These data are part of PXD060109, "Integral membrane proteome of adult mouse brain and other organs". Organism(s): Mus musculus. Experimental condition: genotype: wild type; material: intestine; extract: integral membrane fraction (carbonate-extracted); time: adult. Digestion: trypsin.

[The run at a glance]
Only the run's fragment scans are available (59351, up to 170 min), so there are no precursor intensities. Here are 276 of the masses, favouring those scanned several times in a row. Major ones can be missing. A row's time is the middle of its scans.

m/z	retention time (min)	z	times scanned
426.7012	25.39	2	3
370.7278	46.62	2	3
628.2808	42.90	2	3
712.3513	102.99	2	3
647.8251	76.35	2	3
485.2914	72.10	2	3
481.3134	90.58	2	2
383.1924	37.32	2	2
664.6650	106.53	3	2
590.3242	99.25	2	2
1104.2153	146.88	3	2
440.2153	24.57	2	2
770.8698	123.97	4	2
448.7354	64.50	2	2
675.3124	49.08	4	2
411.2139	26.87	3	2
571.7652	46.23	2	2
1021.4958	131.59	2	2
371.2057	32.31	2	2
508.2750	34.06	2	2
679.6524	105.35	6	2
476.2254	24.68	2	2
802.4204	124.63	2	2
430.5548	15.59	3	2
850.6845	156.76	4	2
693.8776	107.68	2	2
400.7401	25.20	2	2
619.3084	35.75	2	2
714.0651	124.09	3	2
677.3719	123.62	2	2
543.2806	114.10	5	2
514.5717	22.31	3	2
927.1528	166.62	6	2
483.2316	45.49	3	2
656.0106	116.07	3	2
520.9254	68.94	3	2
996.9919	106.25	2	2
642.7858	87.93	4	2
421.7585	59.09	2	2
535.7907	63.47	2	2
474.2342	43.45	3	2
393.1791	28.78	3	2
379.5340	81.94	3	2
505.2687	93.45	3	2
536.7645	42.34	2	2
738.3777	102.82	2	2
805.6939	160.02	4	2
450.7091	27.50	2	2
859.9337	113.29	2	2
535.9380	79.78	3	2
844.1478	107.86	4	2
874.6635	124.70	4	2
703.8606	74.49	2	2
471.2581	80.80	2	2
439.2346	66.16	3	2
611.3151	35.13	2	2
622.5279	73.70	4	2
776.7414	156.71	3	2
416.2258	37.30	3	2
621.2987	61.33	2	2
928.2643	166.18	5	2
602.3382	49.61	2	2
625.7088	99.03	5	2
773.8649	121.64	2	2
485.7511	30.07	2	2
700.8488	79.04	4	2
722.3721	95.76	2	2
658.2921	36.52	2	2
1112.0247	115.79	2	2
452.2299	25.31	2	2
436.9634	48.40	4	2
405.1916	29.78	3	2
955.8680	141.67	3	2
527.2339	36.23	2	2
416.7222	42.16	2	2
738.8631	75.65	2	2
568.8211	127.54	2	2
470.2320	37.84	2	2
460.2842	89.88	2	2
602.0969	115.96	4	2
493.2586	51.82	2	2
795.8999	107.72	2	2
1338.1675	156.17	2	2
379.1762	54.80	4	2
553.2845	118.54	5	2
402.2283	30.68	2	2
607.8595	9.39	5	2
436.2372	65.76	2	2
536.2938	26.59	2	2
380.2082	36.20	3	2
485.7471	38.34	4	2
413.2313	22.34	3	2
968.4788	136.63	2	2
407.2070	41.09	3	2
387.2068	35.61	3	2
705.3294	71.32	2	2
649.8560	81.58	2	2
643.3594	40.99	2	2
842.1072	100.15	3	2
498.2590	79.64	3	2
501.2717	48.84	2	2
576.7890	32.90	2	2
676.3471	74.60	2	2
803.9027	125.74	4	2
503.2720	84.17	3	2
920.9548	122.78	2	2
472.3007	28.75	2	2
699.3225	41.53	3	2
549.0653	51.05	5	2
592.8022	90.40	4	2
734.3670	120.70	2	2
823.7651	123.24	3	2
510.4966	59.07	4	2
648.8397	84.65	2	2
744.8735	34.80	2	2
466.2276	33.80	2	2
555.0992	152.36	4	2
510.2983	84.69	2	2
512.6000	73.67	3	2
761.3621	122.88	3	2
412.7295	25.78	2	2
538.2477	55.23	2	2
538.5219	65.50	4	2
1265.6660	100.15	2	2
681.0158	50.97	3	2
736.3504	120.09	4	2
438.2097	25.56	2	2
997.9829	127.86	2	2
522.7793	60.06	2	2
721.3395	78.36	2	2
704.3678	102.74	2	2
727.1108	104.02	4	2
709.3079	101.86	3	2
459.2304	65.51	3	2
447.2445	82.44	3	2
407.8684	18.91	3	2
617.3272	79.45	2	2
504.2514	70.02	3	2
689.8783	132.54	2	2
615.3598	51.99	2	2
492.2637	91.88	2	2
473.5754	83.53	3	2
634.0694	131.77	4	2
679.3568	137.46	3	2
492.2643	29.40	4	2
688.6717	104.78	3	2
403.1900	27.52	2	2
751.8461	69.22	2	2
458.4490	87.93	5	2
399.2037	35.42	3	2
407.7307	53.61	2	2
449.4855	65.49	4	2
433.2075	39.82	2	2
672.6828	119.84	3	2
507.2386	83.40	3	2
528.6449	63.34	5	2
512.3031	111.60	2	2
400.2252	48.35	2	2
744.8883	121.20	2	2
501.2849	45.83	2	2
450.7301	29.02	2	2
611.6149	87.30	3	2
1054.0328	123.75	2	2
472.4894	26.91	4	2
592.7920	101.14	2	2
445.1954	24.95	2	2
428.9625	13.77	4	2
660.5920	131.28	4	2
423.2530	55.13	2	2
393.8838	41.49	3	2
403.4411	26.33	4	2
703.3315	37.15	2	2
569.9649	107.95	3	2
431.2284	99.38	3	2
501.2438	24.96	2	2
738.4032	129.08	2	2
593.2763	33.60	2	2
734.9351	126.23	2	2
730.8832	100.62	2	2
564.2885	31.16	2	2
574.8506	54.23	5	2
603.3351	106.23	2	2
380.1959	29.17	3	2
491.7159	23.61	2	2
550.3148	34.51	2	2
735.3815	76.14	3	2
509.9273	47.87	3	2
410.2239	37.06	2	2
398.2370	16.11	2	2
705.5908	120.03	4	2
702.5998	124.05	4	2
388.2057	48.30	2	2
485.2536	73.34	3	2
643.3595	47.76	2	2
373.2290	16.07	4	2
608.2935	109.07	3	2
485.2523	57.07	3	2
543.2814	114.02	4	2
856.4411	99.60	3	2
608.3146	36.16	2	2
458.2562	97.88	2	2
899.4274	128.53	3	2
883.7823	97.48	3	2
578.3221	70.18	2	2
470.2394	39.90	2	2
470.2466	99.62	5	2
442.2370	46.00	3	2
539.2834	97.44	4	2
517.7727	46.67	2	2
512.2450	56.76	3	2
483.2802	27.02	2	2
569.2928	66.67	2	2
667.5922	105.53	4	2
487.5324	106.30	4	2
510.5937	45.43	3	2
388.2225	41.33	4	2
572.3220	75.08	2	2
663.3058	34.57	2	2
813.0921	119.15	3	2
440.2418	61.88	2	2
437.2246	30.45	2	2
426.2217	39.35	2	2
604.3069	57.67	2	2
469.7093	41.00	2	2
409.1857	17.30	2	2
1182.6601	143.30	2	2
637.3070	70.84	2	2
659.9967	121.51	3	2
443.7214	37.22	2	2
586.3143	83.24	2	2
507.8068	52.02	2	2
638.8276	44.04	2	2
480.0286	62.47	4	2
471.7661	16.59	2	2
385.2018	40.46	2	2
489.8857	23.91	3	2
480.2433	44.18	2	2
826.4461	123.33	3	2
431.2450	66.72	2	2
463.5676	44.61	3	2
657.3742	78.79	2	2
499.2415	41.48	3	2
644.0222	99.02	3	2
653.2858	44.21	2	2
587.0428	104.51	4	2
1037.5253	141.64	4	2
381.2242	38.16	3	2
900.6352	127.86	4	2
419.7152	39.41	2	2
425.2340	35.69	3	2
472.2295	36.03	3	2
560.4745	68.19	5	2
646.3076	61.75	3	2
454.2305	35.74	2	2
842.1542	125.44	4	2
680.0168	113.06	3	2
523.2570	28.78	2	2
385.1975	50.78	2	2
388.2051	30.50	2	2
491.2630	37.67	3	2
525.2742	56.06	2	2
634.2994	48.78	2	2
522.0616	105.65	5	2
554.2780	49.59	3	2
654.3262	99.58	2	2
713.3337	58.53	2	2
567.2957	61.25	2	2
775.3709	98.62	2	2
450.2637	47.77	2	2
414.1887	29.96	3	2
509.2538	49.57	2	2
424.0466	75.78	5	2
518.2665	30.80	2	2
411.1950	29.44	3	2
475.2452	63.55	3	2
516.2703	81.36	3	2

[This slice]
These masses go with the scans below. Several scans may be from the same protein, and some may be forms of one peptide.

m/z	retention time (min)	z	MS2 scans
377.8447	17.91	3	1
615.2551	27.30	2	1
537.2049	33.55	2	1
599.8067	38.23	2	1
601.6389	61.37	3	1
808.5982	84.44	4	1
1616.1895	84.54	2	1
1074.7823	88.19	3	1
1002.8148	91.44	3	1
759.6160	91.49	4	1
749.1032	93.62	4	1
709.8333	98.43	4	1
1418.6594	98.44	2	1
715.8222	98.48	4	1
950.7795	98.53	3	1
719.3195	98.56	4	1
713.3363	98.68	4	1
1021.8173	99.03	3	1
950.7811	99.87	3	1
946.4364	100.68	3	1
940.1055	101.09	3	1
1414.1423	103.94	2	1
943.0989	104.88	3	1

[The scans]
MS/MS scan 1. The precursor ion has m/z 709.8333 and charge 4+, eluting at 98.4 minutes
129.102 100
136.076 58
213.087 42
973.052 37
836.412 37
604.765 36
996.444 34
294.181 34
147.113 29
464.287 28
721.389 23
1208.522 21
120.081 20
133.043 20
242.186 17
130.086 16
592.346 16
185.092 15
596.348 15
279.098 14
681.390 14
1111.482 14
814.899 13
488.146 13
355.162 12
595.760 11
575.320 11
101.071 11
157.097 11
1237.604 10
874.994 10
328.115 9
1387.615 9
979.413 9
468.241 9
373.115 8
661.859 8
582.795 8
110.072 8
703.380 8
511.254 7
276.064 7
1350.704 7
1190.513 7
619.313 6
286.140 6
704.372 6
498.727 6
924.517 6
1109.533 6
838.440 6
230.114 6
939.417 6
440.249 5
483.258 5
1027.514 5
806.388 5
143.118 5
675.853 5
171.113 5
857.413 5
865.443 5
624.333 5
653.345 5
Peptide: IKPEGAIQNNDGLYDPDC[Carbamidomethyl]DEQGLFK, probability 99%
From: Epithelial cell adhesion molecule (Epcam, Q99JW5)
Fragment ions: 129.102 is y1-H2O | 136.076 is Y immonium | 213.087 is int. DP | 836.412 is y7 | 604.765 is y10(2+) | 996.444 is y8 | 294.181 is y2 | 147.113 is y1 | 464.287 is y4 | 721.389 is y6 | 1208.522 is y10 | 120.081 is F immonium | 133.043 is C(cam) immonium | 242.186 is b2 | 130.086 is y1-NH3 | 592.346 is y5 | 185.092 is int. DP-CO | 279.098 is int. YD | 1111.482 is y9 | 814.899 is b15(2+) | 488.146 is int. DPDC[Carbamidomethyl] | 355.162 is int. PEGA | 595.760 is y10-H2O(2+) | 575.320 is y5-NH3 | 101.071 is Q immonium | 328.115 is int. DPD | 979.413 is y8-NH3 | 468.241 is int. PEGAI | 373.115 is int. PDC[Carbamidomethyl] | 703.380 is y6-H2O | 276.064 is int. DC[Carbamidomethyl] | 1350.704 is b13 | 1190.513 is y10-H2O | 619.313 is b12(2+) | 286.140 is int. DGL | 498.727 is y8(2+) | 806.388 is b15-NH3(2+) | 143.118 is int. GL-CO | 675.853 is b13(2+) | 171.113 is int. GL

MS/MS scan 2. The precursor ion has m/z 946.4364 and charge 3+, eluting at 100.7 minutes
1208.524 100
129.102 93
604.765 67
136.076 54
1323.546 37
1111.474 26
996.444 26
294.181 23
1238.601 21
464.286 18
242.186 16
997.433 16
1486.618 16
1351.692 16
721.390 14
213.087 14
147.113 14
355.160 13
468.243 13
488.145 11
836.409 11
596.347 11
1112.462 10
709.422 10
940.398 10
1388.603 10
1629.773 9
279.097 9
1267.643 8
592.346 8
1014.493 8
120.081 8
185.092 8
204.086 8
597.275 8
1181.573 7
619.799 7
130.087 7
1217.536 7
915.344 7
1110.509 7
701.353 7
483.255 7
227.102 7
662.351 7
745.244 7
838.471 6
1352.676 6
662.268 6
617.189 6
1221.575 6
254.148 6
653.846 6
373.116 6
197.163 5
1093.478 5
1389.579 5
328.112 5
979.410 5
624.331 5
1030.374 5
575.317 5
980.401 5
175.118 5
Against scan 1, this peptide measures about 0.98 Da heavier. Shared peaks include that scan's y4, y5, y6, y7, y8, y9, y10 and y10(2+). Moved by the same mass, divided by the ion's charge: that scan's b12(2+) to 619.799, b13 to 1351.692.
Peptide: IKPEGAIQ[Deamidated]NNDGLYDPDC[Carbamidomethyl]DEQGLFK, probability 65%; alternatively IKPEGAIQN[Deamidated]NDGLYDPDC[Carbamidomethyl]DEQGLFK, probability 15%; alternatively IKPEGAIQNN[Deamidated]DGLYDPDC[Carbamidomethyl]DEQGLFK, probability 15%
From: Epithelial cell adhesion molecule (Epcam, Q99JW5)
Fragment ions, assuming the first: 1208.524 is y10 | 129.102 is y1-H2O | 604.765 is y10(2+) | 136.076 is Y immonium | 1323.546 is y11 | 1111.474 is y9 | 996.444 is y8 | 294.181 is y2 | 1238.601 is b12 | 464.286 is y4 | 242.186 is b2 | 1486.618 is y12 | 1351.692 is b13 | 721.390 is y6 | 213.087 is int. DP | 147.113 is y1 | 355.160 is int. PEGA | 468.243 is b9-NH3(2+) | 488.145 is int. DPDC[Carbamidomethyl] | 836.409 is y7 | 596.347 is b6 | 1112.462 is y19-H2O(2+) | 709.422 is b7 | 1629.773 is b15 | 279.097 is int. YD | 592.346 is y5 | 120.081 is F immonium | 185.092 is int. DP-CO | 1181.573 is b11 | 619.799 is b12(2+) | 130.087 is y1-NH3 | 227.102 is int. PE | 745.244 is int. PDC[Carbamidomethyl]DEQ | 838.471 is b8 | 662.268 is y11(2+) | 617.189 is int. PDC[Carbamidomethyl]DE | 1221.575 is b12-NH3 | 254.148 is b5-H2O(2+) | 373.116 is int. PDC[Carbamidomethyl] | 1093.478 is y9-H2O | 328.112 is int. DPD | 979.410 is y8-NH3 | 575.317 is y5-NH3

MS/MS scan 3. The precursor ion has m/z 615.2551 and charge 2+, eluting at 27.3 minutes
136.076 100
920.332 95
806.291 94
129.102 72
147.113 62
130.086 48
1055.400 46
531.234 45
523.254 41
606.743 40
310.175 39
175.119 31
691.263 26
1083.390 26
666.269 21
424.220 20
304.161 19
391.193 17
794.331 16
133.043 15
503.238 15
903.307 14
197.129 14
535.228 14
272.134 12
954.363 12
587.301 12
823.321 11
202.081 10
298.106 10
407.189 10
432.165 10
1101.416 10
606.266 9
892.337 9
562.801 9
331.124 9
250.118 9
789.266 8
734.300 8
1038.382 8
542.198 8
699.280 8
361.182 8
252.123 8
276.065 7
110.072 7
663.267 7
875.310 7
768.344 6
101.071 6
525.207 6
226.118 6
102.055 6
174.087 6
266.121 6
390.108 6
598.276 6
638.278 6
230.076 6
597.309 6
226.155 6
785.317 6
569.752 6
Peptide: RDC[Carbamidomethyl]VC[Carbamidomethyl]DNYK, probability 99%
From: Epithelial cell adhesion molecule (Epcam, Q99JW5)
Fragment ions: 136.076 is Y immonium | 920.332 is b7 | 806.291 is b6 | 129.102 is y1-H2O | 147.113 is y1 | 130.086 is y1-NH3 | 1055.400 is y8-H2O | 531.234 is b4 | 606.743 is precursor-NH3(2+) | 310.175 is y2 | 691.263 is b5 | 1083.390 is b8 | 424.220 is y3 | 133.043 is C(cam) immonium | 503.238 is a4 | 903.307 is b7-NH3 | 272.134 is b2 | 202.081 is int. DN-CO | 407.189 is y3-NH3 | 432.165 is b3 | 892.337 is a7 | 789.266 is b6-NH3 | 542.198 is b8(2+) | 699.280 is y5 | 276.065 is int. DC[Carbamidomethyl] | 663.267 is a5 | 266.121 is b4(2+) | 390.108 is int. C[Carbamidomethyl]DN | 230.076 is int. DN

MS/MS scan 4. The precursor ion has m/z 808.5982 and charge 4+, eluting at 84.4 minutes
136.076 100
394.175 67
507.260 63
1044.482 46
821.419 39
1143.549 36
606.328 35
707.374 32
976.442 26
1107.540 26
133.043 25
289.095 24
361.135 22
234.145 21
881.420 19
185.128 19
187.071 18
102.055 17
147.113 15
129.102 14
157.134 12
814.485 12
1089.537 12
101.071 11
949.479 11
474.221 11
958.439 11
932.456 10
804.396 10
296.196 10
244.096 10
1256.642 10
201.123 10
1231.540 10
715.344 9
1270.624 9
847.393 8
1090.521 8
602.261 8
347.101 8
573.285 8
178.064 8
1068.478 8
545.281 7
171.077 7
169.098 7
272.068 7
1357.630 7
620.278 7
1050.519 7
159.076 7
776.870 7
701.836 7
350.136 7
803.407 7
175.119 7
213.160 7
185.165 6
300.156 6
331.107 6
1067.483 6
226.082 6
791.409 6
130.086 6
Peptide: LATSC[Carbamidomethyl]SLNEYGEC[Carbamidomethyl]QC[Carbamidomethyl]TSYGTQNTVIC[Carbamidomethyl]SK, probability 99%
From: Epithelial cell adhesion molecule (Epcam, Q99JW5)
Fragment ions: 136.076 is Y immonium | 394.175 is y3 | 507.260 is y4 | 821.419 is y7 | 606.328 is y5 | 707.374 is y6 | 976.442 is b9 | 1107.540 is y10 | 133.043 is C(cam) immonium | 289.095 is int. C[Carbamidomethyl]Q | 234.145 is y2 | 185.128 is b2 | 187.071 is int. GE | 102.055 is E immonium | 147.113 is y1 | 129.102 is y1-H2O | 157.134 is a2 | 1089.537 is y10-H2O | 101.071 is Q immonium | 949.479 is y8 | 958.439 is b9-H2O | 932.456 is y8-NH3 | 804.396 is y7-NH3 | 201.123 is int. SL | 715.344 is b7-H2O | 1270.624 is y11 | 847.393 is b8 | 1090.521 is y10-NH3 | 602.261 is b6-H2O | 347.101 is int. GEC[Carbamidomethyl] | 1357.630 is y12 | 620.278 is b6 | 1050.519 is y9 | 159.076 is int. GT | 350.136 is int. EYG | 803.407 is y7-H2O | 213.160 is int. VI | 185.165 is int. VI-CO | 130.086 is y1-NH3

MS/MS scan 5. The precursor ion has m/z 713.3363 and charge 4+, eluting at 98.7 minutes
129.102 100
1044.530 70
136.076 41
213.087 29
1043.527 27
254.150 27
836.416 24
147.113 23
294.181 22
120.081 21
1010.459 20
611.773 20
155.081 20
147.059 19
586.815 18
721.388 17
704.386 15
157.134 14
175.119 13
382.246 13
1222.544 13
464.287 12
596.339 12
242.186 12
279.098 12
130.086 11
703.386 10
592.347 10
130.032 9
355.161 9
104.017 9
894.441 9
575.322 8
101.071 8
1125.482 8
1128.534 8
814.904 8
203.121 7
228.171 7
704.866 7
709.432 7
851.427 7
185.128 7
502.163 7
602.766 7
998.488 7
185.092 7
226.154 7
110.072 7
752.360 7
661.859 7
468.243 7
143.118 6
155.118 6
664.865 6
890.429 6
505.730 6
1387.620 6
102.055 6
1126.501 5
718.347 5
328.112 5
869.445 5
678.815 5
Relative to scan 1, the neutral mass is about 14.01 Da heavier. The peaks in common include that scan's b2, b15(2+), y1, y2, y4, y5, y6 and y7. Moved by the same mass, divided by the ion's charge: scan 1's y8 to 1010.459, y8(2+) to 505.730, y9 to 1125.482, y10 to 1222.544, y10(2+) to 611.773.
Peptide: IKPEGAIQNNDGLYDPDC[Propionamide]DEQGLFK, probability 90%
From: Epithelial cell adhesion molecule (Epcam, Q99JW5)
Fragment ions: 129.102 is y1-H2O | 136.076 is Y immonium | 254.150 is b5-H2O(2+) | 836.416 is y7 | 147.113 is y1 | 294.181 is y2 | 120.081 is F immonium | 1010.459 is y8 | 611.773 is y10(2+) | 721.388 is y6 | 1222.544 is y10 | 464.287 is y4 | 596.339 is b6 | 242.186 is b2 | 130.086 is y1-NH3 | 703.386 is y6-H2O | 592.347 is y5 | 355.161 is int. PEGA | 575.322 is y5-NH3 | 101.071 is Q immonium | 1125.482 is y9 | 814.904 is b15(2+) | 709.432 is b7 | 502.163 is int. DPDC[Propionamide] | 602.766 is y10-H2O(2+) | 468.243 is int. PEGAI | 505.730 is y8(2+) | 102.055 is E immonium | 328.112 is int. DPD

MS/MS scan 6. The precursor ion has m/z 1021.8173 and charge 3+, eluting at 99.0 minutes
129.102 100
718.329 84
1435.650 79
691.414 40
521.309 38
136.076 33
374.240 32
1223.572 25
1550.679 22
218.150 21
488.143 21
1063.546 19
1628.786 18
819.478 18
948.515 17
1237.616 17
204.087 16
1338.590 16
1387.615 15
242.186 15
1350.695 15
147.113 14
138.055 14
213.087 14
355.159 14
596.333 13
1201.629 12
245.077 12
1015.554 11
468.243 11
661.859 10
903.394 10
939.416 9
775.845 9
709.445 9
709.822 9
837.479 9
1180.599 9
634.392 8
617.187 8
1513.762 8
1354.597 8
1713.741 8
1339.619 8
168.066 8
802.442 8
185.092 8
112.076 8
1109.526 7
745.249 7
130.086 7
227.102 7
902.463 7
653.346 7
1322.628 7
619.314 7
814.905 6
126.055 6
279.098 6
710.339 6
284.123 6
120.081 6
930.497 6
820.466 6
Relative to scan 1, this peptide measures about 227.13 Da heavier. The peaks in common include that scan's b2, b12(2+), b13, b15(2+) and y1. Shifted by that mass: that scan's y2 to 521.309 (y4 here), y4 to 691.414 (y6 here), y5 to 819.478 (y7 here), y6 to 948.515 (y8 here), y7 to 1063.546 (y9 here).
Peptide: IKPEGAIQNNDGLYDPDC[Carbamidomethyl]DEQGLFK[Formyl]AK, probability 90%
From: Epithelial cell adhesion molecule (Epcam, Q99JW5)
Fragment ions: 129.102 is y1-H2O | 718.329 is y12(2+) | 1435.650 is y12 | 691.414 is y6 | 521.309 is y4 | 136.076 is Y immonium | 374.240 is y3 | 1223.572 is y10 | 1550.679 is y13 | 218.150 is y2 | 488.143 is int. DPDC[Carbamidomethyl] | 1063.546 is y9 | 1628.786 is b15 | 819.478 is y7 | 948.515 is y8 | 1237.616 is b12 | 1338.590 is y11 | 242.186 is b2 | 1350.695 is b13 | 147.113 is y1 | 213.087 is int. DP | 355.159 is int. PEGA | 245.077 is int. DE | 468.243 is int. PEGAI | 775.845 is y13(2+) | 709.822 is y12-NH3(2+) | 837.479 is b8 | 1180.599 is b11 | 634.392 is y5 | 617.187 is int. PDC[Carbamidomethyl]DE | 1513.762 is b14 | 1354.597 is y24-NH3(2+) | 1713.741 is y14 | 802.442 is y7-NH3 | 185.092 is int. DP-CO | 745.249 is int. PDC[Carbamidomethyl]DEQ | 130.086 is y1-NH3 | 227.102 is int. PE | 619.314 is b12(2+) | 814.905 is b15(2+) | 279.098 is int. YD | 284.123 is int. PEG | 120.081 is F immonium | 930.497 is y8-H2O

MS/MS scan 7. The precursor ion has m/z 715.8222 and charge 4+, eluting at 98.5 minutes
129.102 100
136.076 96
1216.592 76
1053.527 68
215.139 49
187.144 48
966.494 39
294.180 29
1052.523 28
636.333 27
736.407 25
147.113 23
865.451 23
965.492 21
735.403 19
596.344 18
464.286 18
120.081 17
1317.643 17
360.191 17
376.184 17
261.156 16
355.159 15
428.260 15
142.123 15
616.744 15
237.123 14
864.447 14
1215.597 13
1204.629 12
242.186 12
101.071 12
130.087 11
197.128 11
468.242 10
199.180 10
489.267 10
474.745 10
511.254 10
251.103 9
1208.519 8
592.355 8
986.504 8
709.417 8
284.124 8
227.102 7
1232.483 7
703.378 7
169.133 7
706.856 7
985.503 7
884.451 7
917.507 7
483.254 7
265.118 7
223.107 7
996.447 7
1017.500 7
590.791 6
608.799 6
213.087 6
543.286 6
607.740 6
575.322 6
Peptide: IKPEGAIQNNDGLYDPDC[Carbamidomethyl]DEQGLFK plus an aluminium ion in place of three protons (+23.958 Da), site not determined, probability 40%
From: Epithelial cell adhesion molecule (Epcam, Q99JW5), if the peptide is right
Fragment ions: 129.102 is y1-H2O | 136.076 is Y immonium | 294.180 is y2 | 147.113 is y1 | 596.344 is b6 | 464.286 is y4 | 120.081 is F immonium | 355.159 is int. PEGA | 616.744 is y10(2+) | 242.186 is b2 | 101.071 is Q immonium | 130.087 is y1-NH3 | 468.242 is int. PEGAI | 709.417 is b7 | 284.124 is int. PEG | 1232.483 is y10 | 703.378 is y6-H2O | 996.447 is y8 | 607.740 is y10-H2O(2+) | 575.322 is y5-NH3

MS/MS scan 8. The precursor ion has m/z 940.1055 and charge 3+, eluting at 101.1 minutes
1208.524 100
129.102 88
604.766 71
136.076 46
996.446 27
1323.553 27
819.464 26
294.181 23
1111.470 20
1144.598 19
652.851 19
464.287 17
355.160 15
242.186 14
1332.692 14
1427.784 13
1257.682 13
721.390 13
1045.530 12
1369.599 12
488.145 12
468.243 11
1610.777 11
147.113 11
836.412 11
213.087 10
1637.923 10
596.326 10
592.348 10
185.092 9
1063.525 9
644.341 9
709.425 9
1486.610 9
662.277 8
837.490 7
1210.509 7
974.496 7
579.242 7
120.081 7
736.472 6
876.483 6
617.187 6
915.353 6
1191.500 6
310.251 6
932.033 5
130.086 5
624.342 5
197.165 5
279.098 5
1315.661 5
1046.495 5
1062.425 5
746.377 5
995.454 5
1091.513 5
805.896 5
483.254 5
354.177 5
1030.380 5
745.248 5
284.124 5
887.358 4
Compared with scan 1, the neutral mass is about 18.01 Da lighter. Shared peaks include scan 1's y4, y5, y6, y7, y8, y9, y10 and y10(2+). Moved by the same mass, divided by the ion's charge: that scan's b13 to 1332.692, b15(2+) to 805.896.
Peptide: IKPEGAIQNND[Dehydrated]GLYDPDC[Carbamidomethyl]DEQGLFK, probability 80%
From: Epithelial cell adhesion molecule (Epcam, Q99JW5), if the peptide is right
Fragment ions: 1208.524 is y10 | 129.102 is y1-H2O | 604.766 is y10(2+) | 136.076 is Y immonium | 996.446 is y8 | 1323.553 is y11 | 819.464 is b8-H2O | 294.181 is y2 | 1111.470 is y9 | 464.287 is y4 | 355.160 is int. PEGA | 242.186 is b2 | 1332.692 is b13 | 721.390 is y6 | 488.145 is int. DPDC[Carbamidomethyl] | 468.243 is int. PEGAI | 1610.777 is b15 | 147.113 is y1 | 836.412 is y7 | 213.087 is int. DP | 592.348 is y5 | 185.092 is int. DP-CO | 709.425 is b7 | 1486.610 is y12 | 662.277 is y11(2+) | 837.490 is b8 | 120.081 is F immonium | 617.187 is int. PDC[Carbamidomethyl]DE | 1191.500 is y10-NH3 | 130.086 is y1-NH3 | 279.098 is int. YD | 1315.661 is b13-NH3 | 805.896 is b15(2+) | 745.248 is int. PDC[Carbamidomethyl]DEQ | 284.124 is int. PEG

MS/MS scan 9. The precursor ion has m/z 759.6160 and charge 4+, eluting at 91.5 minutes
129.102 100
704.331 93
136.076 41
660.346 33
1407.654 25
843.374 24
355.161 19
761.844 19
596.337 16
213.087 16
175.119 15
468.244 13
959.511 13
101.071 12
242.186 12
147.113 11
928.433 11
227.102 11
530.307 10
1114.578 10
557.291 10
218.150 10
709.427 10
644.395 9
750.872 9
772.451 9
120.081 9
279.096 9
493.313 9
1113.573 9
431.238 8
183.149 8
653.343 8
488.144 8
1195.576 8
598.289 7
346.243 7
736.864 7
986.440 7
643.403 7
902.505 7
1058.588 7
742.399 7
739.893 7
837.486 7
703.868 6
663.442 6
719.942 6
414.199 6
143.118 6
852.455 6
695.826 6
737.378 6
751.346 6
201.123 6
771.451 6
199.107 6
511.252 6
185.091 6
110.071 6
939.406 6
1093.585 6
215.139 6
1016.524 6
Against scan 6, this peptide measures about 28.00 Da lighter. The peaks in common include scan 6's b2, b8, y1 and y2. Moved by the same mass, divided by the ion's charge: that scan's y3 to 346.243, y4 to 493.313, y10 to 1195.576, y12 to 1407.654, y12(2+) to 704.331.
Peptide: IKPEGAIQNNDGLYDPDC[Carbamidomethyl]DEQGLFKAK, probability 99%
From: Epithelial cell adhesion molecule (Epcam, Q99JW5)
Fragment ions: 129.102 is y1-H2O | 704.331 is y12(2+) | 136.076 is Y immonium | 1407.654 is y12 | 843.374 is y14(2+) | 355.161 is int. PEGA | 761.844 is y13(2+) | 596.337 is b6 | 213.087 is int. DP | 468.244 is int. PEGAI | 101.071 is Q immonium | 242.186 is b2 | 147.113 is y1 | 928.433 is y16(2+) | 227.102 is int. PE | 218.150 is y2 | 709.427 is b7 | 120.081 is F immonium | 279.096 is int. YD | 493.313 is y4 | 488.144 is int. DPDC[Carbamidomethyl] | 1195.576 is y10 | 598.289 is y10(2+) | 346.243 is y3 | 902.505 is y8-H2O | 837.486 is b8 | 201.123 is y2-NH3 | 199.107 is int. PE-CO | 185.091 is int. DP-CO

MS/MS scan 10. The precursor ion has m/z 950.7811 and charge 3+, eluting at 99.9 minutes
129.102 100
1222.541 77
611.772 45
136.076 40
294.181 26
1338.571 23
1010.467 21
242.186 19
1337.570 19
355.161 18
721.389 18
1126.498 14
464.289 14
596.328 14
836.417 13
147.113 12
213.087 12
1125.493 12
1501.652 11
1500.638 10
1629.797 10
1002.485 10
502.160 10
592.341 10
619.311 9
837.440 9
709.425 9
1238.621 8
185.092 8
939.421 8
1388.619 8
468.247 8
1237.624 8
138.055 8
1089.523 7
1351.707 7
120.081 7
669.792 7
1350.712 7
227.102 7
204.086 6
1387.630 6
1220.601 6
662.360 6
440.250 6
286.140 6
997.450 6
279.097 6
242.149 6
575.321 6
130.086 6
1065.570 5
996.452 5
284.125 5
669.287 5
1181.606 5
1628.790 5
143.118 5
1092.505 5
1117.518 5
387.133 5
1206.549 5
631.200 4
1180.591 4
The same neutral mass as scan 5, in a different charge state. The peaks in common include that scan's y4, y5, y6, y7, y8, y9, y10 and y10(2+).
Peptide: IKPEGAIQNNDGLYDPDC[Propionamide]DEQGLFK, probability 75%
From: Epithelial cell adhesion molecule (Epcam, Q99JW5), if the peptide is right
Fragment ions: 129.102 is y1-H2O | 1222.541 is y10 | 611.772 is y10(2+) | 136.076 is Y immonium | 294.181 is y2 | 1338.571 is y11 iso1 | 1010.467 is y8 | 242.186 is b2 | 1337.570 is y11 | 355.161 is int. PEGA | 721.389 is y6 | 1126.498 is y9 iso1 | 464.289 is y4 | 836.417 is y7 | 147.113 is y1 | 213.087 is int. DP | 1125.493 is y9 | 1501.652 is y12 iso1 | 1500.638 is y12 | 502.160 is int. DPDC[Propionamide] | 592.341 is y5 | 619.311 is b12(2+) | 709.425 is b7 | 1238.621 is b12 iso1 | 185.092 is int. DP-CO | 468.247 is int. PEGAI | 1237.624 is b12 | 1351.707 is b13 iso1 | 120.081 is F immonium | 669.792 is y11(2+) iso1 | 1350.712 is b13 | 227.102 is int. PE | 1220.601 is b12-NH3 | 286.140 is int. DGL | 279.097 is int. YD | 242.149 is int. IQ | 575.321 is y5-NH3 | 130.086 is y1-NH3 | 1065.570 is b10 | 284.125 is int. PEG | 669.287 is y11(2+) | 1628.790 is b15 | 387.133 is int. PDC[Propionamide] | 631.200 is int. PDC[Propionamide]DE | 1180.591 is b11

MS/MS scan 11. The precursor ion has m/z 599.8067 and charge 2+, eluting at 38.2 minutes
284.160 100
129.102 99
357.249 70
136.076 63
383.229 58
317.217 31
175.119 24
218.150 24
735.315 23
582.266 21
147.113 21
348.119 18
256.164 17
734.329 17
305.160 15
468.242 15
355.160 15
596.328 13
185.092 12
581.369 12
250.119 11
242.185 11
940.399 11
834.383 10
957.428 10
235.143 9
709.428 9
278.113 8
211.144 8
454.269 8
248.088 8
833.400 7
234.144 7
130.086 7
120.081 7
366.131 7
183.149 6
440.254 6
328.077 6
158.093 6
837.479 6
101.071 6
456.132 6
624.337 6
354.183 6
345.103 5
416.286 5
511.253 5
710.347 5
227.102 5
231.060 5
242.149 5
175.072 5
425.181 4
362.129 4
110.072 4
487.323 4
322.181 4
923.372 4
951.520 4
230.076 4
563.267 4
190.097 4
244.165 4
Relative to scan 9, the neutral mass is about 1836.84 Da lighter. Shared peaks include scan 9's b2, b7 and b8.
Peptide: IKPEGAIQNND, probability 65%
From: Epithelial cell adhesion molecule (Epcam, Q99JW5), if the peptide is right
Fragment ions: 242.185 is b2 | 940.399 is y9-NH3 | 957.428 is y9 | 709.428 is b7 | 248.088 is y2 | 837.479 is b8 | 101.071 is Q immonium | 345.103 is y3-NH3 | 231.060 is y2-NH3 | 362.129 is y3 | 951.520 is b9 | 230.076 is y2-H2O

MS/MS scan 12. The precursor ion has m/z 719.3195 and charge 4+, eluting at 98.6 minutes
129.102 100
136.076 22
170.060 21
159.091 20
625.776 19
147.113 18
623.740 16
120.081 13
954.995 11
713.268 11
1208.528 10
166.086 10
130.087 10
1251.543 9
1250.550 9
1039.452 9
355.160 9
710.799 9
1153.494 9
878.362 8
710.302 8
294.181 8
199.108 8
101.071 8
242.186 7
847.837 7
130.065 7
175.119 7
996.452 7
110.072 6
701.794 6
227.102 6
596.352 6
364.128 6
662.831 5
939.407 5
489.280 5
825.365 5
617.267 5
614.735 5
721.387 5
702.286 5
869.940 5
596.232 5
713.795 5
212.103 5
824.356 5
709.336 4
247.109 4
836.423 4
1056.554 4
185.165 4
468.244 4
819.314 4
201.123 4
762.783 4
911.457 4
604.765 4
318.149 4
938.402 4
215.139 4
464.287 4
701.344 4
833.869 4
Against scan 1, the neutral mass is about 37.94 Da heavier. Shared peaks include scan 1's y1, y2, y4, y6, y7, y8, y10 and y10(2+). Moved by the same mass, divided by the ion's charge: scan 1's b15(2+) to 833.869.
Peptide: IKPEGAIQNNDGLYDPDC[Carbamidomethyl]DEQGLFK plus a calcium ion in place of two protons (+37.947 Da), site not determined, probability 90%
From: Epithelial cell adhesion molecule (Epcam, Q99JW5)
Fragment ions: 129.102 is y1-H2O | 136.076 is Y immonium | 147.113 is y1 | 120.081 is F immonium | 1208.528 is y10 | 130.087 is y1-NH3 | 355.160 is int. PEGA | 294.181 is y2 | 101.071 is Q immonium | 242.186 is b2 | 847.837 is y14(2+) | 996.452 is y8 | 825.365 is b15-NH3(2+) | 721.387 is y6 | 836.423 is y7 | 468.244 is int. PEGAI | 762.783 is y12(2+) | 604.765 is y10(2+) | 464.287 is y4 | 833.869 is b15(2+)

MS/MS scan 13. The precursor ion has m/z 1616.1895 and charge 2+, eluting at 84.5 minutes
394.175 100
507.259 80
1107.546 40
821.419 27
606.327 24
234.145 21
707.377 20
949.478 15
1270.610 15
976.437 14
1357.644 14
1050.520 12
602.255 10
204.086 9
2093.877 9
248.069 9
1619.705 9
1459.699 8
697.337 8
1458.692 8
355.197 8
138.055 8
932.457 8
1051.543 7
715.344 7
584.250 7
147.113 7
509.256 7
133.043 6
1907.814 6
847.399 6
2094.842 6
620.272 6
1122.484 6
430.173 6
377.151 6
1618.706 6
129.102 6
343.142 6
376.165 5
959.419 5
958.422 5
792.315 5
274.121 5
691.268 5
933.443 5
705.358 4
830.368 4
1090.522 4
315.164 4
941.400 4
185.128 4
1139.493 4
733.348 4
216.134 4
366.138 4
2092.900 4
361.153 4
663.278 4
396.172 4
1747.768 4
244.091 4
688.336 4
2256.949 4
Same neutral mass as scan 4, at another charge and at about the same time. Shared peaks include that scan's y5, y6, y7, y8, y9, y10, y11 and y12.
Peptide: LATSC[Carbamidomethyl]SLNEYGEC[Carbamidomethyl]QC[Carbamidomethyl]TSYGTQNTVIC[Carbamidomethyl]SK, probability 99%
From: Epithelial cell adhesion molecule (Epcam, Q99JW5)
Fragment ions: 394.175 is y3 | 507.259 is y4 | 1107.546 is y10 | 821.419 is y7 | 606.327 is y5 | 234.145 is y2 | 707.377 is y6 | 949.478 is y8 | 1270.610 is y11 | 976.437 is b9 | 1357.644 is y12 | 1050.520 is y9 | 602.255 is b6-H2O | 248.069 is int. SC[Carbamidomethyl] | 1619.705 is y14 iso1 | 1459.699 is y13 iso1 | 1458.692 is y13 | 355.197 is b4-H2O | 932.457 is y8-NH3 | 715.344 is b7-H2O | 147.113 is y1 | 133.043 is C(cam) immonium | 847.399 is b8 | 620.272 is b6 | 1122.484 is b10-NH3 | 377.151 is y3-NH3 | 1618.706 is y14 | 129.102 is y1-H2O | 343.142 is int. C[Carbamidomethyl]SL-H2O | 376.165 is y3-H2O | 959.419 is b9-NH3 | 958.422 is b9-H2O | 274.121 is int. IC[Carbamidomethyl] | 705.358 is a7 | 830.368 is b8-NH3 | 1090.522 is y10-NH3 | 315.164 is int. SLN | 185.128 is b2 | 1139.493 is b10 | 733.348 is b7 | 216.134 is y2-H2O | 361.153 is int. C[Carbamidomethyl]SL | 244.091 is int. NE

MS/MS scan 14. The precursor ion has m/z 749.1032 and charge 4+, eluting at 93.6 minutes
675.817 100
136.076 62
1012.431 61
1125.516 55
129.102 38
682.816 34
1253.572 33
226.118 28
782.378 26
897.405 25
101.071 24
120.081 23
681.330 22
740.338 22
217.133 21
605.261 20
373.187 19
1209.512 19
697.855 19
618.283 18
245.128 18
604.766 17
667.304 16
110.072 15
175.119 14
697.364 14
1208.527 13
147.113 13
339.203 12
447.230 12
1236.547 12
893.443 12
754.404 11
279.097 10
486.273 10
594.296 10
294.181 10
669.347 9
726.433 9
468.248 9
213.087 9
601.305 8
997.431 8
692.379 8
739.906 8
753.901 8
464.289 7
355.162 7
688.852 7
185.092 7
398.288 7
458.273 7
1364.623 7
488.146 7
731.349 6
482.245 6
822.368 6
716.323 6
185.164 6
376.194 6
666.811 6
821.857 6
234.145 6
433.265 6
Peptide: RIKPEGAIQN[Deamidated]NDGLYDPDC[Carbamidomethyl]DEQGLFK, probability 40%; alternatively RIKPEGAIQNN[Deamidated]DGLYDPDC[Carbamidomethyl]DEQGLFK, probability 35%; alternatively RIKPEGAIQ[Deamidated]NNDGLYDPDC[Carbamidomethyl]DEQGLFK, probability 10%
From: Epithelial cell adhesion molecule (Epcam, Q99JW5)
Fragment ions, assuming the first: 136.076 is Y immonium | 129.102 is y1-H2O | 101.071 is Q immonium | 120.081 is F immonium | 697.855 is b13(2+) | 604.766 is y10(2+) | 1208.527 is y10 | 147.113 is y1 | 893.443 is b16(2+) | 754.404 is b14(2+) | 294.181 is y2 | 669.347 is b12(2+) | 464.289 is y4 | 688.852 is b13-H2O(2+) | 398.288 is b3 | 433.265 is b8(2+)

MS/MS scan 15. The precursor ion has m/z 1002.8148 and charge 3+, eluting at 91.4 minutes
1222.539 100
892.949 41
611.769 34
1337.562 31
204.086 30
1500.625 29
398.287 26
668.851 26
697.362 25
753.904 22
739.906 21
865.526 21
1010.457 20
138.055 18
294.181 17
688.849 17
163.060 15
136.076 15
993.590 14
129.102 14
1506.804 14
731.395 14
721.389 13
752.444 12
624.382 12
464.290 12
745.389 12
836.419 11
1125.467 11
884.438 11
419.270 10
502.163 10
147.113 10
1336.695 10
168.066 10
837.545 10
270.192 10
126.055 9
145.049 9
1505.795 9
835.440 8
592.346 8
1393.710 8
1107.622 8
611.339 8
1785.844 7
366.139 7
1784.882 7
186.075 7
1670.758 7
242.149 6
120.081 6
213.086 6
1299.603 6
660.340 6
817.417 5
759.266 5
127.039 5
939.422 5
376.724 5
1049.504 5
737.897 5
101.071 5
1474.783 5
Compared with scan 5, this peptide measures about 156.11 Da heavier. Recurring here: that scan's y2, y4, y5, y6, y7, y8, y10 and y10(2+). Moved by the same mass, divided by the ion's charge: scan 5's b2 to 398.287 (b3 here), b6 to 752.444 (b7 here), b7 to 865.526 (b8 here), b15(2+) to 892.949 (b16(2+) here).
Peptide: RIKPEGAIQNNDGLYDPDC[Propionamide]DEQGLFK, probability 70%
From: Epithelial cell adhesion molecule (Epcam, Q99JW5), if the peptide is right
Fragment ions: 1222.539 is y10 | 892.949 is b16(2+) | 611.769 is y10(2+) | 1337.562 is y11 | 1500.625 is y12 | 398.287 is b3 | 668.851 is b12(2+) | 697.362 is b13(2+) | 753.904 is b14(2+) | 865.526 is b8 | 1010.457 is y8 | 294.181 is y2 | 688.849 is b13-NH3(2+) | 136.076 is Y immonium | 993.590 is b9 | 129.102 is y1-H2O | 1506.804 is b14 | 721.389 is y6 | 752.444 is b7 | 624.382 is b5 | 464.290 is y4 | 745.389 is b14-NH3(2+) | 836.419 is y7 | 884.438 is b16-NH3(2+) | 502.163 is int. DPDC[Propionamide] | 147.113 is y1 | 1336.695 is b12 | 270.192 is b2 | 835.440 is b15(2+) | 592.346 is y5 | 1393.710 is b13 | 1107.622 is b10 | 611.339 is b11(2+) | 1784.882 is b16 | 242.149 is int. IQ | 120.081 is F immonium | 213.086 is int. DP | 660.340 is b12-NH3(2+) | 376.724 is b7(2+) | 101.071 is Q immonium

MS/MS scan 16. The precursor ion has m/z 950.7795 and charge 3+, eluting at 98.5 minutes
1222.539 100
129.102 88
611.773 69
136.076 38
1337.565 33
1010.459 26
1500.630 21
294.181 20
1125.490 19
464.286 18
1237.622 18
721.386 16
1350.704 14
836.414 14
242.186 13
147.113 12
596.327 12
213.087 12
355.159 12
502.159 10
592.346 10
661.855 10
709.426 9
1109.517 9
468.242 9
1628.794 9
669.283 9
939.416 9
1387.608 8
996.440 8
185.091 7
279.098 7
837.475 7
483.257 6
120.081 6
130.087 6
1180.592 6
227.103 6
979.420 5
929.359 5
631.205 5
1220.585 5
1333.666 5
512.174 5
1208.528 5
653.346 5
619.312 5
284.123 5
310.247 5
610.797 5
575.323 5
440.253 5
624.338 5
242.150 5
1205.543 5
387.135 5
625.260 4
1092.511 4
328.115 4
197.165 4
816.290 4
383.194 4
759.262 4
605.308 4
The same neutral mass as scan 5, in a different charge state and at about the same time. Recurring here: scan 5's y4, y5, y6, y7, y8, y9, y10 and y10(2+).
Peptide: IKPEGAIQNNDGLYDPDC[Propionamide]DEQGLFK, probability 75%
From: Epithelial cell adhesion molecule (Epcam, Q99JW5), if the peptide is right
Fragment ions: 1222.539 is y10 | 129.102 is y1-H2O | 611.773 is y10(2+) | 136.076 is Y immonium | 1337.565 is y11 | 1010.459 is y8 | 1500.630 is y12 | 294.181 is y2 | 1125.490 is y9 | 464.286 is y4 | 1237.622 is b12 | 721.386 is y6 | 1350.704 is b13 | 836.414 is y7 | 242.186 is b2 | 147.113 is y1 | 213.087 is int. DP | 355.159 is int. PEGA | 502.159 is int. DPDC[Propionamide] | 592.346 is y5 | 709.426 is b7 | 468.242 is int. PEGAI | 1628.794 is b15 | 669.283 is y11(2+) | 185.091 is int. DP-CO | 279.098 is int. YD | 837.475 is b8 | 120.081 is F immonium | 130.087 is y1-NH3 | 1180.592 is b11 | 227.103 is int. PE | 631.205 is int. PDC[Propionamide]DE | 1220.585 is b12-NH3 | 1333.666 is b13-NH3 | 619.312 is b12(2+) | 284.123 is int. PEG | 610.797 is b12-NH3(2+) | 575.323 is y5-NH3 | 242.150 is int. IQ | 387.135 is int. PDC[Propionamide] | 328.115 is int. DPD | 759.262 is int. PDC[Propionamide]DEQ

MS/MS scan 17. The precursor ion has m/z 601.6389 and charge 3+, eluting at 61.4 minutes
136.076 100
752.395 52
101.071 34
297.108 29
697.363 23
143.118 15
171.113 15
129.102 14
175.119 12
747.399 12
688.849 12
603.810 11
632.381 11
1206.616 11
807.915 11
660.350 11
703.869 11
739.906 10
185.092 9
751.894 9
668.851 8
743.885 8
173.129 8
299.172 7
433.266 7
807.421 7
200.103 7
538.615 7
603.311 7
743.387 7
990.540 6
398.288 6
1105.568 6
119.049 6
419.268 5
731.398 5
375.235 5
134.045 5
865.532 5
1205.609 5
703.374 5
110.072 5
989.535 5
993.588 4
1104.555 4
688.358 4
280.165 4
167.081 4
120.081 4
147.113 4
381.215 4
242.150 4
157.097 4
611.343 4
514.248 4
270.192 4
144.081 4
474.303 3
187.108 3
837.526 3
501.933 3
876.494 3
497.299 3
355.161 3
Peptide: RIKPEGAIQNNDGLYD, probability 99%
From: Epithelial cell adhesion molecule (Epcam, Q99JW5)
Fragment ions: 136.076 is Y immonium | 101.071 is Q immonium | 297.108 is y2 | 697.363 is b13(2+) | 688.849 is b13-NH3(2+) | 668.851 is b12(2+) | 433.266 is b8(2+) | 398.288 is b3 | 134.045 is y1 | 865.532 is b8 | 993.588 is b9 | 688.358 is b13-H2O(2+) | 242.150 is int. GAI | 611.343 is b11(2+) | 270.192 is b2 | 837.526 is a8 | 497.299 is b9(2+) | 355.161 is int. PEGA

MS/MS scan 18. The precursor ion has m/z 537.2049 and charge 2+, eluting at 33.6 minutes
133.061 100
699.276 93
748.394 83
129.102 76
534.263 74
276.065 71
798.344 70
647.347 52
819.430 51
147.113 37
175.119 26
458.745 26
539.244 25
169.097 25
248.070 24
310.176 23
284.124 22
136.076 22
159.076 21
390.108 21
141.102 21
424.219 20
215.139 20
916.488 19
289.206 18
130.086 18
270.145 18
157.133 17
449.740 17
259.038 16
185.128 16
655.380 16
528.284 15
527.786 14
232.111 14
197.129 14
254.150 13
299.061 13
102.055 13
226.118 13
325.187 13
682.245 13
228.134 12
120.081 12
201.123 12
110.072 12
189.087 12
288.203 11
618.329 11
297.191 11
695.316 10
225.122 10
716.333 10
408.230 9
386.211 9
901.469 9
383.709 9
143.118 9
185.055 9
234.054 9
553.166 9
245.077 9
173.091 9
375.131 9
Compared with scan 3, this peptide measures about 156.10 Da lighter. The peaks in common include that scan's y1, y2, y3 and y5. Shifted by that mass: scan 3's b3 to 276.065 (b2 here), b4 to 375.131 (b3 here).
Peptide: DC[Carbamidomethyl]VC[Carbamidomethyl]DNYK, probability 99%
From: Epithelial cell adhesion molecule (Epcam, Q99JW5)
Fragment ions: 699.276 is y5 | 129.102 is y1-H2O | 276.065 is b2 | 798.344 is y6 | 147.113 is y1 | 539.244 is y4 | 248.070 is a2 | 310.176 is y2 | 136.076 is Y immonium | 390.108 is int. C[Carbamidomethyl]DN | 424.219 is y3 | 130.086 is y1-NH3 | 682.245 is y5-NH3 | 553.166 is int. C[Carbamidomethyl]DNY | 375.131 is b3

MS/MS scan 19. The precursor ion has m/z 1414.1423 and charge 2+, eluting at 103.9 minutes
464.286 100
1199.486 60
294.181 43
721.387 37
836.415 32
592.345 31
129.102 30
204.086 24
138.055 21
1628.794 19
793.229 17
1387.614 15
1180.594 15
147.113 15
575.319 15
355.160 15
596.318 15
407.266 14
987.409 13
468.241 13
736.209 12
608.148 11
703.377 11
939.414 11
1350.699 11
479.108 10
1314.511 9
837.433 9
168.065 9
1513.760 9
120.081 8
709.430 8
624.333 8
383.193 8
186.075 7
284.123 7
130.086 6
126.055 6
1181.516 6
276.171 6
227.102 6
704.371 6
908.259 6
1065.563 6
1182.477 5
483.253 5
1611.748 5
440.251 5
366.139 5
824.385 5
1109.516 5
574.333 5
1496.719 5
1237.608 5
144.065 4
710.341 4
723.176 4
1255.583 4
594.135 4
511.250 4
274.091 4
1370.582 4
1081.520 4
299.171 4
Compared with scan 1, this peptide measures about 9.03 Da lighter. Shared peaks include scan 1's b13, y1, y2, y4, y5, y6 and y7. Shifted by that mass: that scan's y8 to 987.409, y10 to 1199.486.
Peptide: IKPEGAIQNNDGLYDPDC[Trioxidation]DEQGLFK, probability 90%
From: Epithelial cell adhesion molecule (Epcam, Q99JW5)
Fragment ions: 464.286 is y4 | 1199.486 is y10 | 294.181 is y2 | 721.387 is y6 | 836.415 is y7 | 592.345 is y5 | 129.102 is y1-H2O | 1628.794 is b15 | 1180.594 is b11 | 147.113 is y1 | 575.319 is y5-NH3 | 355.160 is int. PEGA | 407.266 is y3 | 987.409 is y8 | 468.241 is int. PEGAI | 736.209 is int. PDC[Trioxidation]DEQ | 608.148 is int. PDC[Trioxidation]DE | 703.377 is y6-H2O | 1350.699 is b13 | 479.108 is int. DPDC[Trioxidation] | 1314.511 is y11 | 1513.760 is b14 | 120.081 is F immonium | 709.430 is b7 | 284.123 is int. PEG | 130.086 is y1-NH3 | 276.171 is y2-H2O | 227.102 is int. PE | 1065.563 is b10 | 1237.608 is b12 | 299.171 is int. QGL

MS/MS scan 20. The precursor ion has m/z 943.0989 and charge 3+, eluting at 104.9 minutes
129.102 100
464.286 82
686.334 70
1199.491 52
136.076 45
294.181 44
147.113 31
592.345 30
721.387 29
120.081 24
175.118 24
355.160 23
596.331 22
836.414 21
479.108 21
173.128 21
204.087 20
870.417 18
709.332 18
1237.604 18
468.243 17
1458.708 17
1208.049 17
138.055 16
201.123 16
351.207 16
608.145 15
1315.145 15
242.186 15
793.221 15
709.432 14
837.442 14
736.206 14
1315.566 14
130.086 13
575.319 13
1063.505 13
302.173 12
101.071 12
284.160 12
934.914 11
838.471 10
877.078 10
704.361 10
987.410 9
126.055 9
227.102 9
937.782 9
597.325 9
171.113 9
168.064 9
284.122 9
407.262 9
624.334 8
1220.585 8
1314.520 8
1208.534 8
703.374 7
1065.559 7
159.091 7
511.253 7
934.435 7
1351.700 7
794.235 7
The same neutral mass as scan 19, in a different charge state. Shared peaks include scan 19's y3, y4, y5, y6, y7, y8, y10 and y11.
Peptide: IKPEGAIQNNDGLYDPDC[Trioxidation]DEQGLFK, probability 90%
From: Epithelial cell adhesion molecule (Epcam, Q99JW5)
Fragment ions: 129.102 is y1-H2O | 464.286 is y4 | 1199.491 is y10 | 136.076 is Y immonium | 294.181 is y2 | 147.113 is y1 | 592.345 is y5 | 721.387 is y6 | 120.081 is F immonium | 355.160 is int. PEGA | 836.414 is y7 | 479.108 is int. DPDC[Trioxidation] | 1237.604 is b12 | 468.243 is int. PEGAI | 242.186 is b2 | 709.432 is b7 | 736.206 is int. PDC[Trioxidation]DEQ | 130.086 is y1-NH3 | 575.319 is y5-NH3 | 101.071 is Q immonium | 704.361 is y6-NH3 | 987.410 is y8 | 227.102 is int. PE | 171.113 is int. GL | 284.122 is int. PEG | 407.262 is y3 | 1220.585 is b12-NH3 | 1314.520 is y11 | 703.374 is y6-H2O | 1065.559 is b10

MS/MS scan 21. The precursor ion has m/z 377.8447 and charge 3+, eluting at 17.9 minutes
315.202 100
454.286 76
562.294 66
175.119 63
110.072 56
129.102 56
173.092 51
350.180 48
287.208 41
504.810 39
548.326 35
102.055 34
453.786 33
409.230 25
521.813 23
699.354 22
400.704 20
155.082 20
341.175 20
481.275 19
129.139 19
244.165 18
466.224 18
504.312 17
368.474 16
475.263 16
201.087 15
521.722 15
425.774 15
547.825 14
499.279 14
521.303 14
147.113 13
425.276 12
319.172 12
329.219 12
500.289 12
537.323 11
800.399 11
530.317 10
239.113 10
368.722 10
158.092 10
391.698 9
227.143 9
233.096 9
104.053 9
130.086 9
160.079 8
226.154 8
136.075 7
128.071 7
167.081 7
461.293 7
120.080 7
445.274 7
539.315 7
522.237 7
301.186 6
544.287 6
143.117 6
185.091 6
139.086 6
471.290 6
Peptide: AEMTHSK[Formyl]SGR, probability 70%; alternatively AEMTHS[Formyl]KSGR, probability 10%; alternatively AEMTHSKS[Formyl]GR, probability 5%
From: Epithelial cell adhesion molecule (Epcam, Q99JW5)
Fragment ions, assuming the first: 562.294 is y5 | 175.119 is y1 | 110.072 is H immonium | 173.092 is a2 | 350.180 is y6(2+) | 102.055 is E immonium | 699.354 is y6 | 400.704 is y7(2+) | 341.175 is y6-H2O(2+) | 466.224 is y8(2+) | 475.263 is y4 | 201.087 is b2 | 319.172 is y3 | 800.399 is y7 | 158.092 is y1-NH3 | 391.698 is y7-H2O(2+) | 104.053 is M immonium | 522.237 is y9-NH3(2+) | 544.287 is y5-H2O

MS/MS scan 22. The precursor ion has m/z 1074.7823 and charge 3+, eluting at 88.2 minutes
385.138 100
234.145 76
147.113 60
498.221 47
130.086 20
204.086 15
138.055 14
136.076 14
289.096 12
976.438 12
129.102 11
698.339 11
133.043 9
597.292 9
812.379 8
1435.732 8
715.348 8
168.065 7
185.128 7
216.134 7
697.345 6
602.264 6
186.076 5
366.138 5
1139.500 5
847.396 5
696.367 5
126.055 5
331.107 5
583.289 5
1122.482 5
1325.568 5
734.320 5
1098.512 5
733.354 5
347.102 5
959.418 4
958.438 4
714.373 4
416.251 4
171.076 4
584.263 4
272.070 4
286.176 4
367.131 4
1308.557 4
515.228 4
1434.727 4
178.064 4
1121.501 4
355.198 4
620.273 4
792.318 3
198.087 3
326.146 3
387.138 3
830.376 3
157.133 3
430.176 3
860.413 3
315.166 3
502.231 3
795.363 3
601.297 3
Compared with scan 4, the neutral mass is about 9.04 Da lighter. The peaks in common include that scan's b2, b6, b8, b9, y1 and y2. Shifted by that mass: that scan's y3 to 385.138, y4 to 498.221, y5 to 597.292, y6 to 698.339, y7 to 812.379.
Peptide: LATSC[Carbamidomethyl]SLNEYGEC[Carbamidomethyl]QC[Carbamidomethyl]TSYGTQNTVIC[Trioxidation]SK, probability 90%
From: Epithelial cell adhesion molecule (Epcam, Q99JW5)
Fragment ions: 385.138 is y3 | 234.145 is y2 | 147.113 is y1 | 498.221 is y4 | 130.086 is y1-NH3 | 136.076 is Y immonium | 289.096 is int. C[Carbamidomethyl]Q | 976.438 is b9 | 129.102 is y1-H2O | 698.339 is y6 | 133.043 is C(cam) immonium | 597.292 is y5 | 812.379 is y7 | 715.348 is b7-H2O | 185.128 is b2 | 216.134 is y2-H2O | 602.264 is b6-H2O | 1139.500 is b10 | 847.396 is b8 | 1122.482 is b10-NH3 | 1325.568 is b12 | 1098.512 is y10 | 733.354 is b7 | 347.102 is int. GEC[Carbamidomethyl] | 959.418 is b9-NH3 | 958.438 is b9-H2O | 286.176 is b3 | 367.131 is y3-H2O | 515.228 is b5-H2O | 1121.501 is b10-H2O | 355.198 is b4-H2O | 620.273 is b6 | 830.376 is b8-NH3 | 157.133 is a2 | 315.166 is int. SLN

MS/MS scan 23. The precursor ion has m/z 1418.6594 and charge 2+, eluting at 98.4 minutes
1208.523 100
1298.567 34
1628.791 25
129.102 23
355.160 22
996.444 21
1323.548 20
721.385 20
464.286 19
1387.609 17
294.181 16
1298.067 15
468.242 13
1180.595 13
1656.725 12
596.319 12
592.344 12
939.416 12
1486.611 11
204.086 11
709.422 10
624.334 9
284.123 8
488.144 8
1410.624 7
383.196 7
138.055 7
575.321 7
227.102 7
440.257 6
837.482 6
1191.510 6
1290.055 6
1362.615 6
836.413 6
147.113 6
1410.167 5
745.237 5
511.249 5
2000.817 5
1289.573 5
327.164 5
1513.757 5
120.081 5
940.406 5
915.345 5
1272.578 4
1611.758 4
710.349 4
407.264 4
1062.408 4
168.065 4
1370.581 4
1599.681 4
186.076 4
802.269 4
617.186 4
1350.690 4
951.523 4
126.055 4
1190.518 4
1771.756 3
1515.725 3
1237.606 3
Same neutral mass as scan 1, at another charge and at about the same time. Recurring here: that scan's y1, y2, y4, y5, y6, y7, y8 and y10.
Peptide: IKPEGAIQNNDGLYDPDC[Carbamidomethyl]DEQGLFK, probability 99%
From: Epithelial cell adhesion molecule (Epcam, Q99JW5)
Fragment ions: 1208.523 is y10 | 1298.567 is y23(2+) iso1 | 1628.791 is b15 | 129.102 is y1-H2O | 355.160 is int. PEGA | 996.444 is y8 | 1323.548 is y11 | 721.385 is y6 | 464.286 is y4 | 294.181 is y2 | 1298.067 is y23(2+) | 468.242 is int. PEGAI | 1180.595 is b11 | 1656.725 is y14 | 592.344 is y5 | 1486.611 is y12 | 709.422 is b7 | 284.123 is int. PEG | 488.144 is int. DPDC[Carbamidomethyl] | 575.321 is y5-NH3 | 227.102 is int. PE | 837.482 is b8 | 836.413 is y7 | 147.113 is y1 | 1513.757 is b14 | 120.081 is F immonium | 1611.758 is b15-NH3 | 407.264 is y3 | 617.186 is int. PDC[Carbamidomethyl]DE | 1350.690 is b13 | 951.523 is b9 | 1190.518 is y10-H2O | 1771.756 is y15 | 1237.606 is b12

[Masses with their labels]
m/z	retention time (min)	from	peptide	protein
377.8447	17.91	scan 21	AEMTHSK[Formyl]SGR (site uncertain)	Epcam
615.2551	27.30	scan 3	RDC[Carbamidomethyl]VC[Carbamidomethyl]DNYK	Epcam
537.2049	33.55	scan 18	DC[Carbamidomethyl]VC[Carbamidomethyl]DNYK	Epcam
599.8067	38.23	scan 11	IKPEGAIQNND (uncertain)	Epcam, if the peptide is right
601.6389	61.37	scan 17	RIKPEGAIQNNDGLYD	Epcam
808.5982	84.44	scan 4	LATSC[Carbamidomethyl]SLNEYGEC[Carbamidomethyl]QC[Carbamidomethyl]TSYGTQNTVIC[Carbamidomethyl]SK	Epcam
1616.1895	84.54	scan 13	LATSC[Carbamidomethyl]SLNEYGEC[Carbamidomethyl]QC[Carbamidomethyl]TSYGTQNTVIC[Carbamidomethyl]SK	Epcam
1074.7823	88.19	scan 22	LATSC[Carbamidomethyl]SLNEYGEC[Carbamidomethyl]QC[Carbamidomethyl]TSYGTQNTVIC[Trioxidation]SK	Epcam
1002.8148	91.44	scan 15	RIKPEGAIQNNDGLYDPDC[Propionamide]DEQGLFK (uncertain)	Epcam, if the peptide is right
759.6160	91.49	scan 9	IKPEGAIQNNDGLYDPDC[Carbamidomethyl]DEQGLFKAK	Epcam
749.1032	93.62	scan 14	RIKPEGAIQN[Deamidated]NDGLYDPDC[Carbamidomethyl]DEQGLFK (site uncertain)	Epcam
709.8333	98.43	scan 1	IKPEGAIQNNDGLYDPDC[Carbamidomethyl]DEQGLFK	Epcam
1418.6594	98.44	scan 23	IKPEGAIQNNDGLYDPDC[Carbamidomethyl]DEQGLFK	Epcam
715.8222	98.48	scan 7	IKPEGAIQNNDGLYDPDC[Carbamidomethyl]DEQGLFK + an aluminium ion in place of three protons (+23.958 Da) (site open) (only a guess)	Epcam, if the peptide is right
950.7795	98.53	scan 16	IKPEGAIQNNDGLYDPDC[Propionamide]DEQGLFK (uncertain)	Epcam, if the peptide is right
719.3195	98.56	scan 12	IKPEGAIQNNDGLYDPDC[Carbamidomethyl]DEQGLFK plus a calcium ion in place of two protons (+37.947 Da), site not determined	Epcam
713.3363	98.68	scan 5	IKPEGAIQNNDGLYDPDC[Propionamide]DEQGLFK	Epcam
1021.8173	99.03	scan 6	IKPEGAIQNNDGLYDPDC[Carbamidomethyl]DEQGLFK[Formyl]AK	Epcam
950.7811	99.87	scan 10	IKPEGAIQNNDGLYDPDC[Propionamide]DEQGLFK (uncertain)	Epcam, if the peptide is right
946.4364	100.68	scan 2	IKPEGAIQ[Deamidated]NNDGLYDPDC[Carbamidomethyl]DEQGLFK (site uncertain)	Epcam
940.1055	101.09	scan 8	IKPEGAIQNND[Dehydrated]GLYDPDC[Carbamidomethyl]DEQGLFK (uncertain)	Epcam, if the peptide is right
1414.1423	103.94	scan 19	IKPEGAIQNNDGLYDPDC[Trioxidation]DEQGLFK	Epcam
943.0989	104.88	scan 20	IKPEGAIQNNDGLYDPDC[Trioxidation]DEQGLFK	Epcam

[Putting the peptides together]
- Scans 1, 2, 3, 4, 5, 6, 9, 12, 13, 14, 17, 18, 19, 20, 21, 22 and 23: 8 peptides of Epithelial cell adhesion molecule (Epcam, Q99JW5). These scans cover residues 25-61 and 71-108 of its 315 residues. Scans 7, 8, 10, 11, 15 and 16 may belong here too.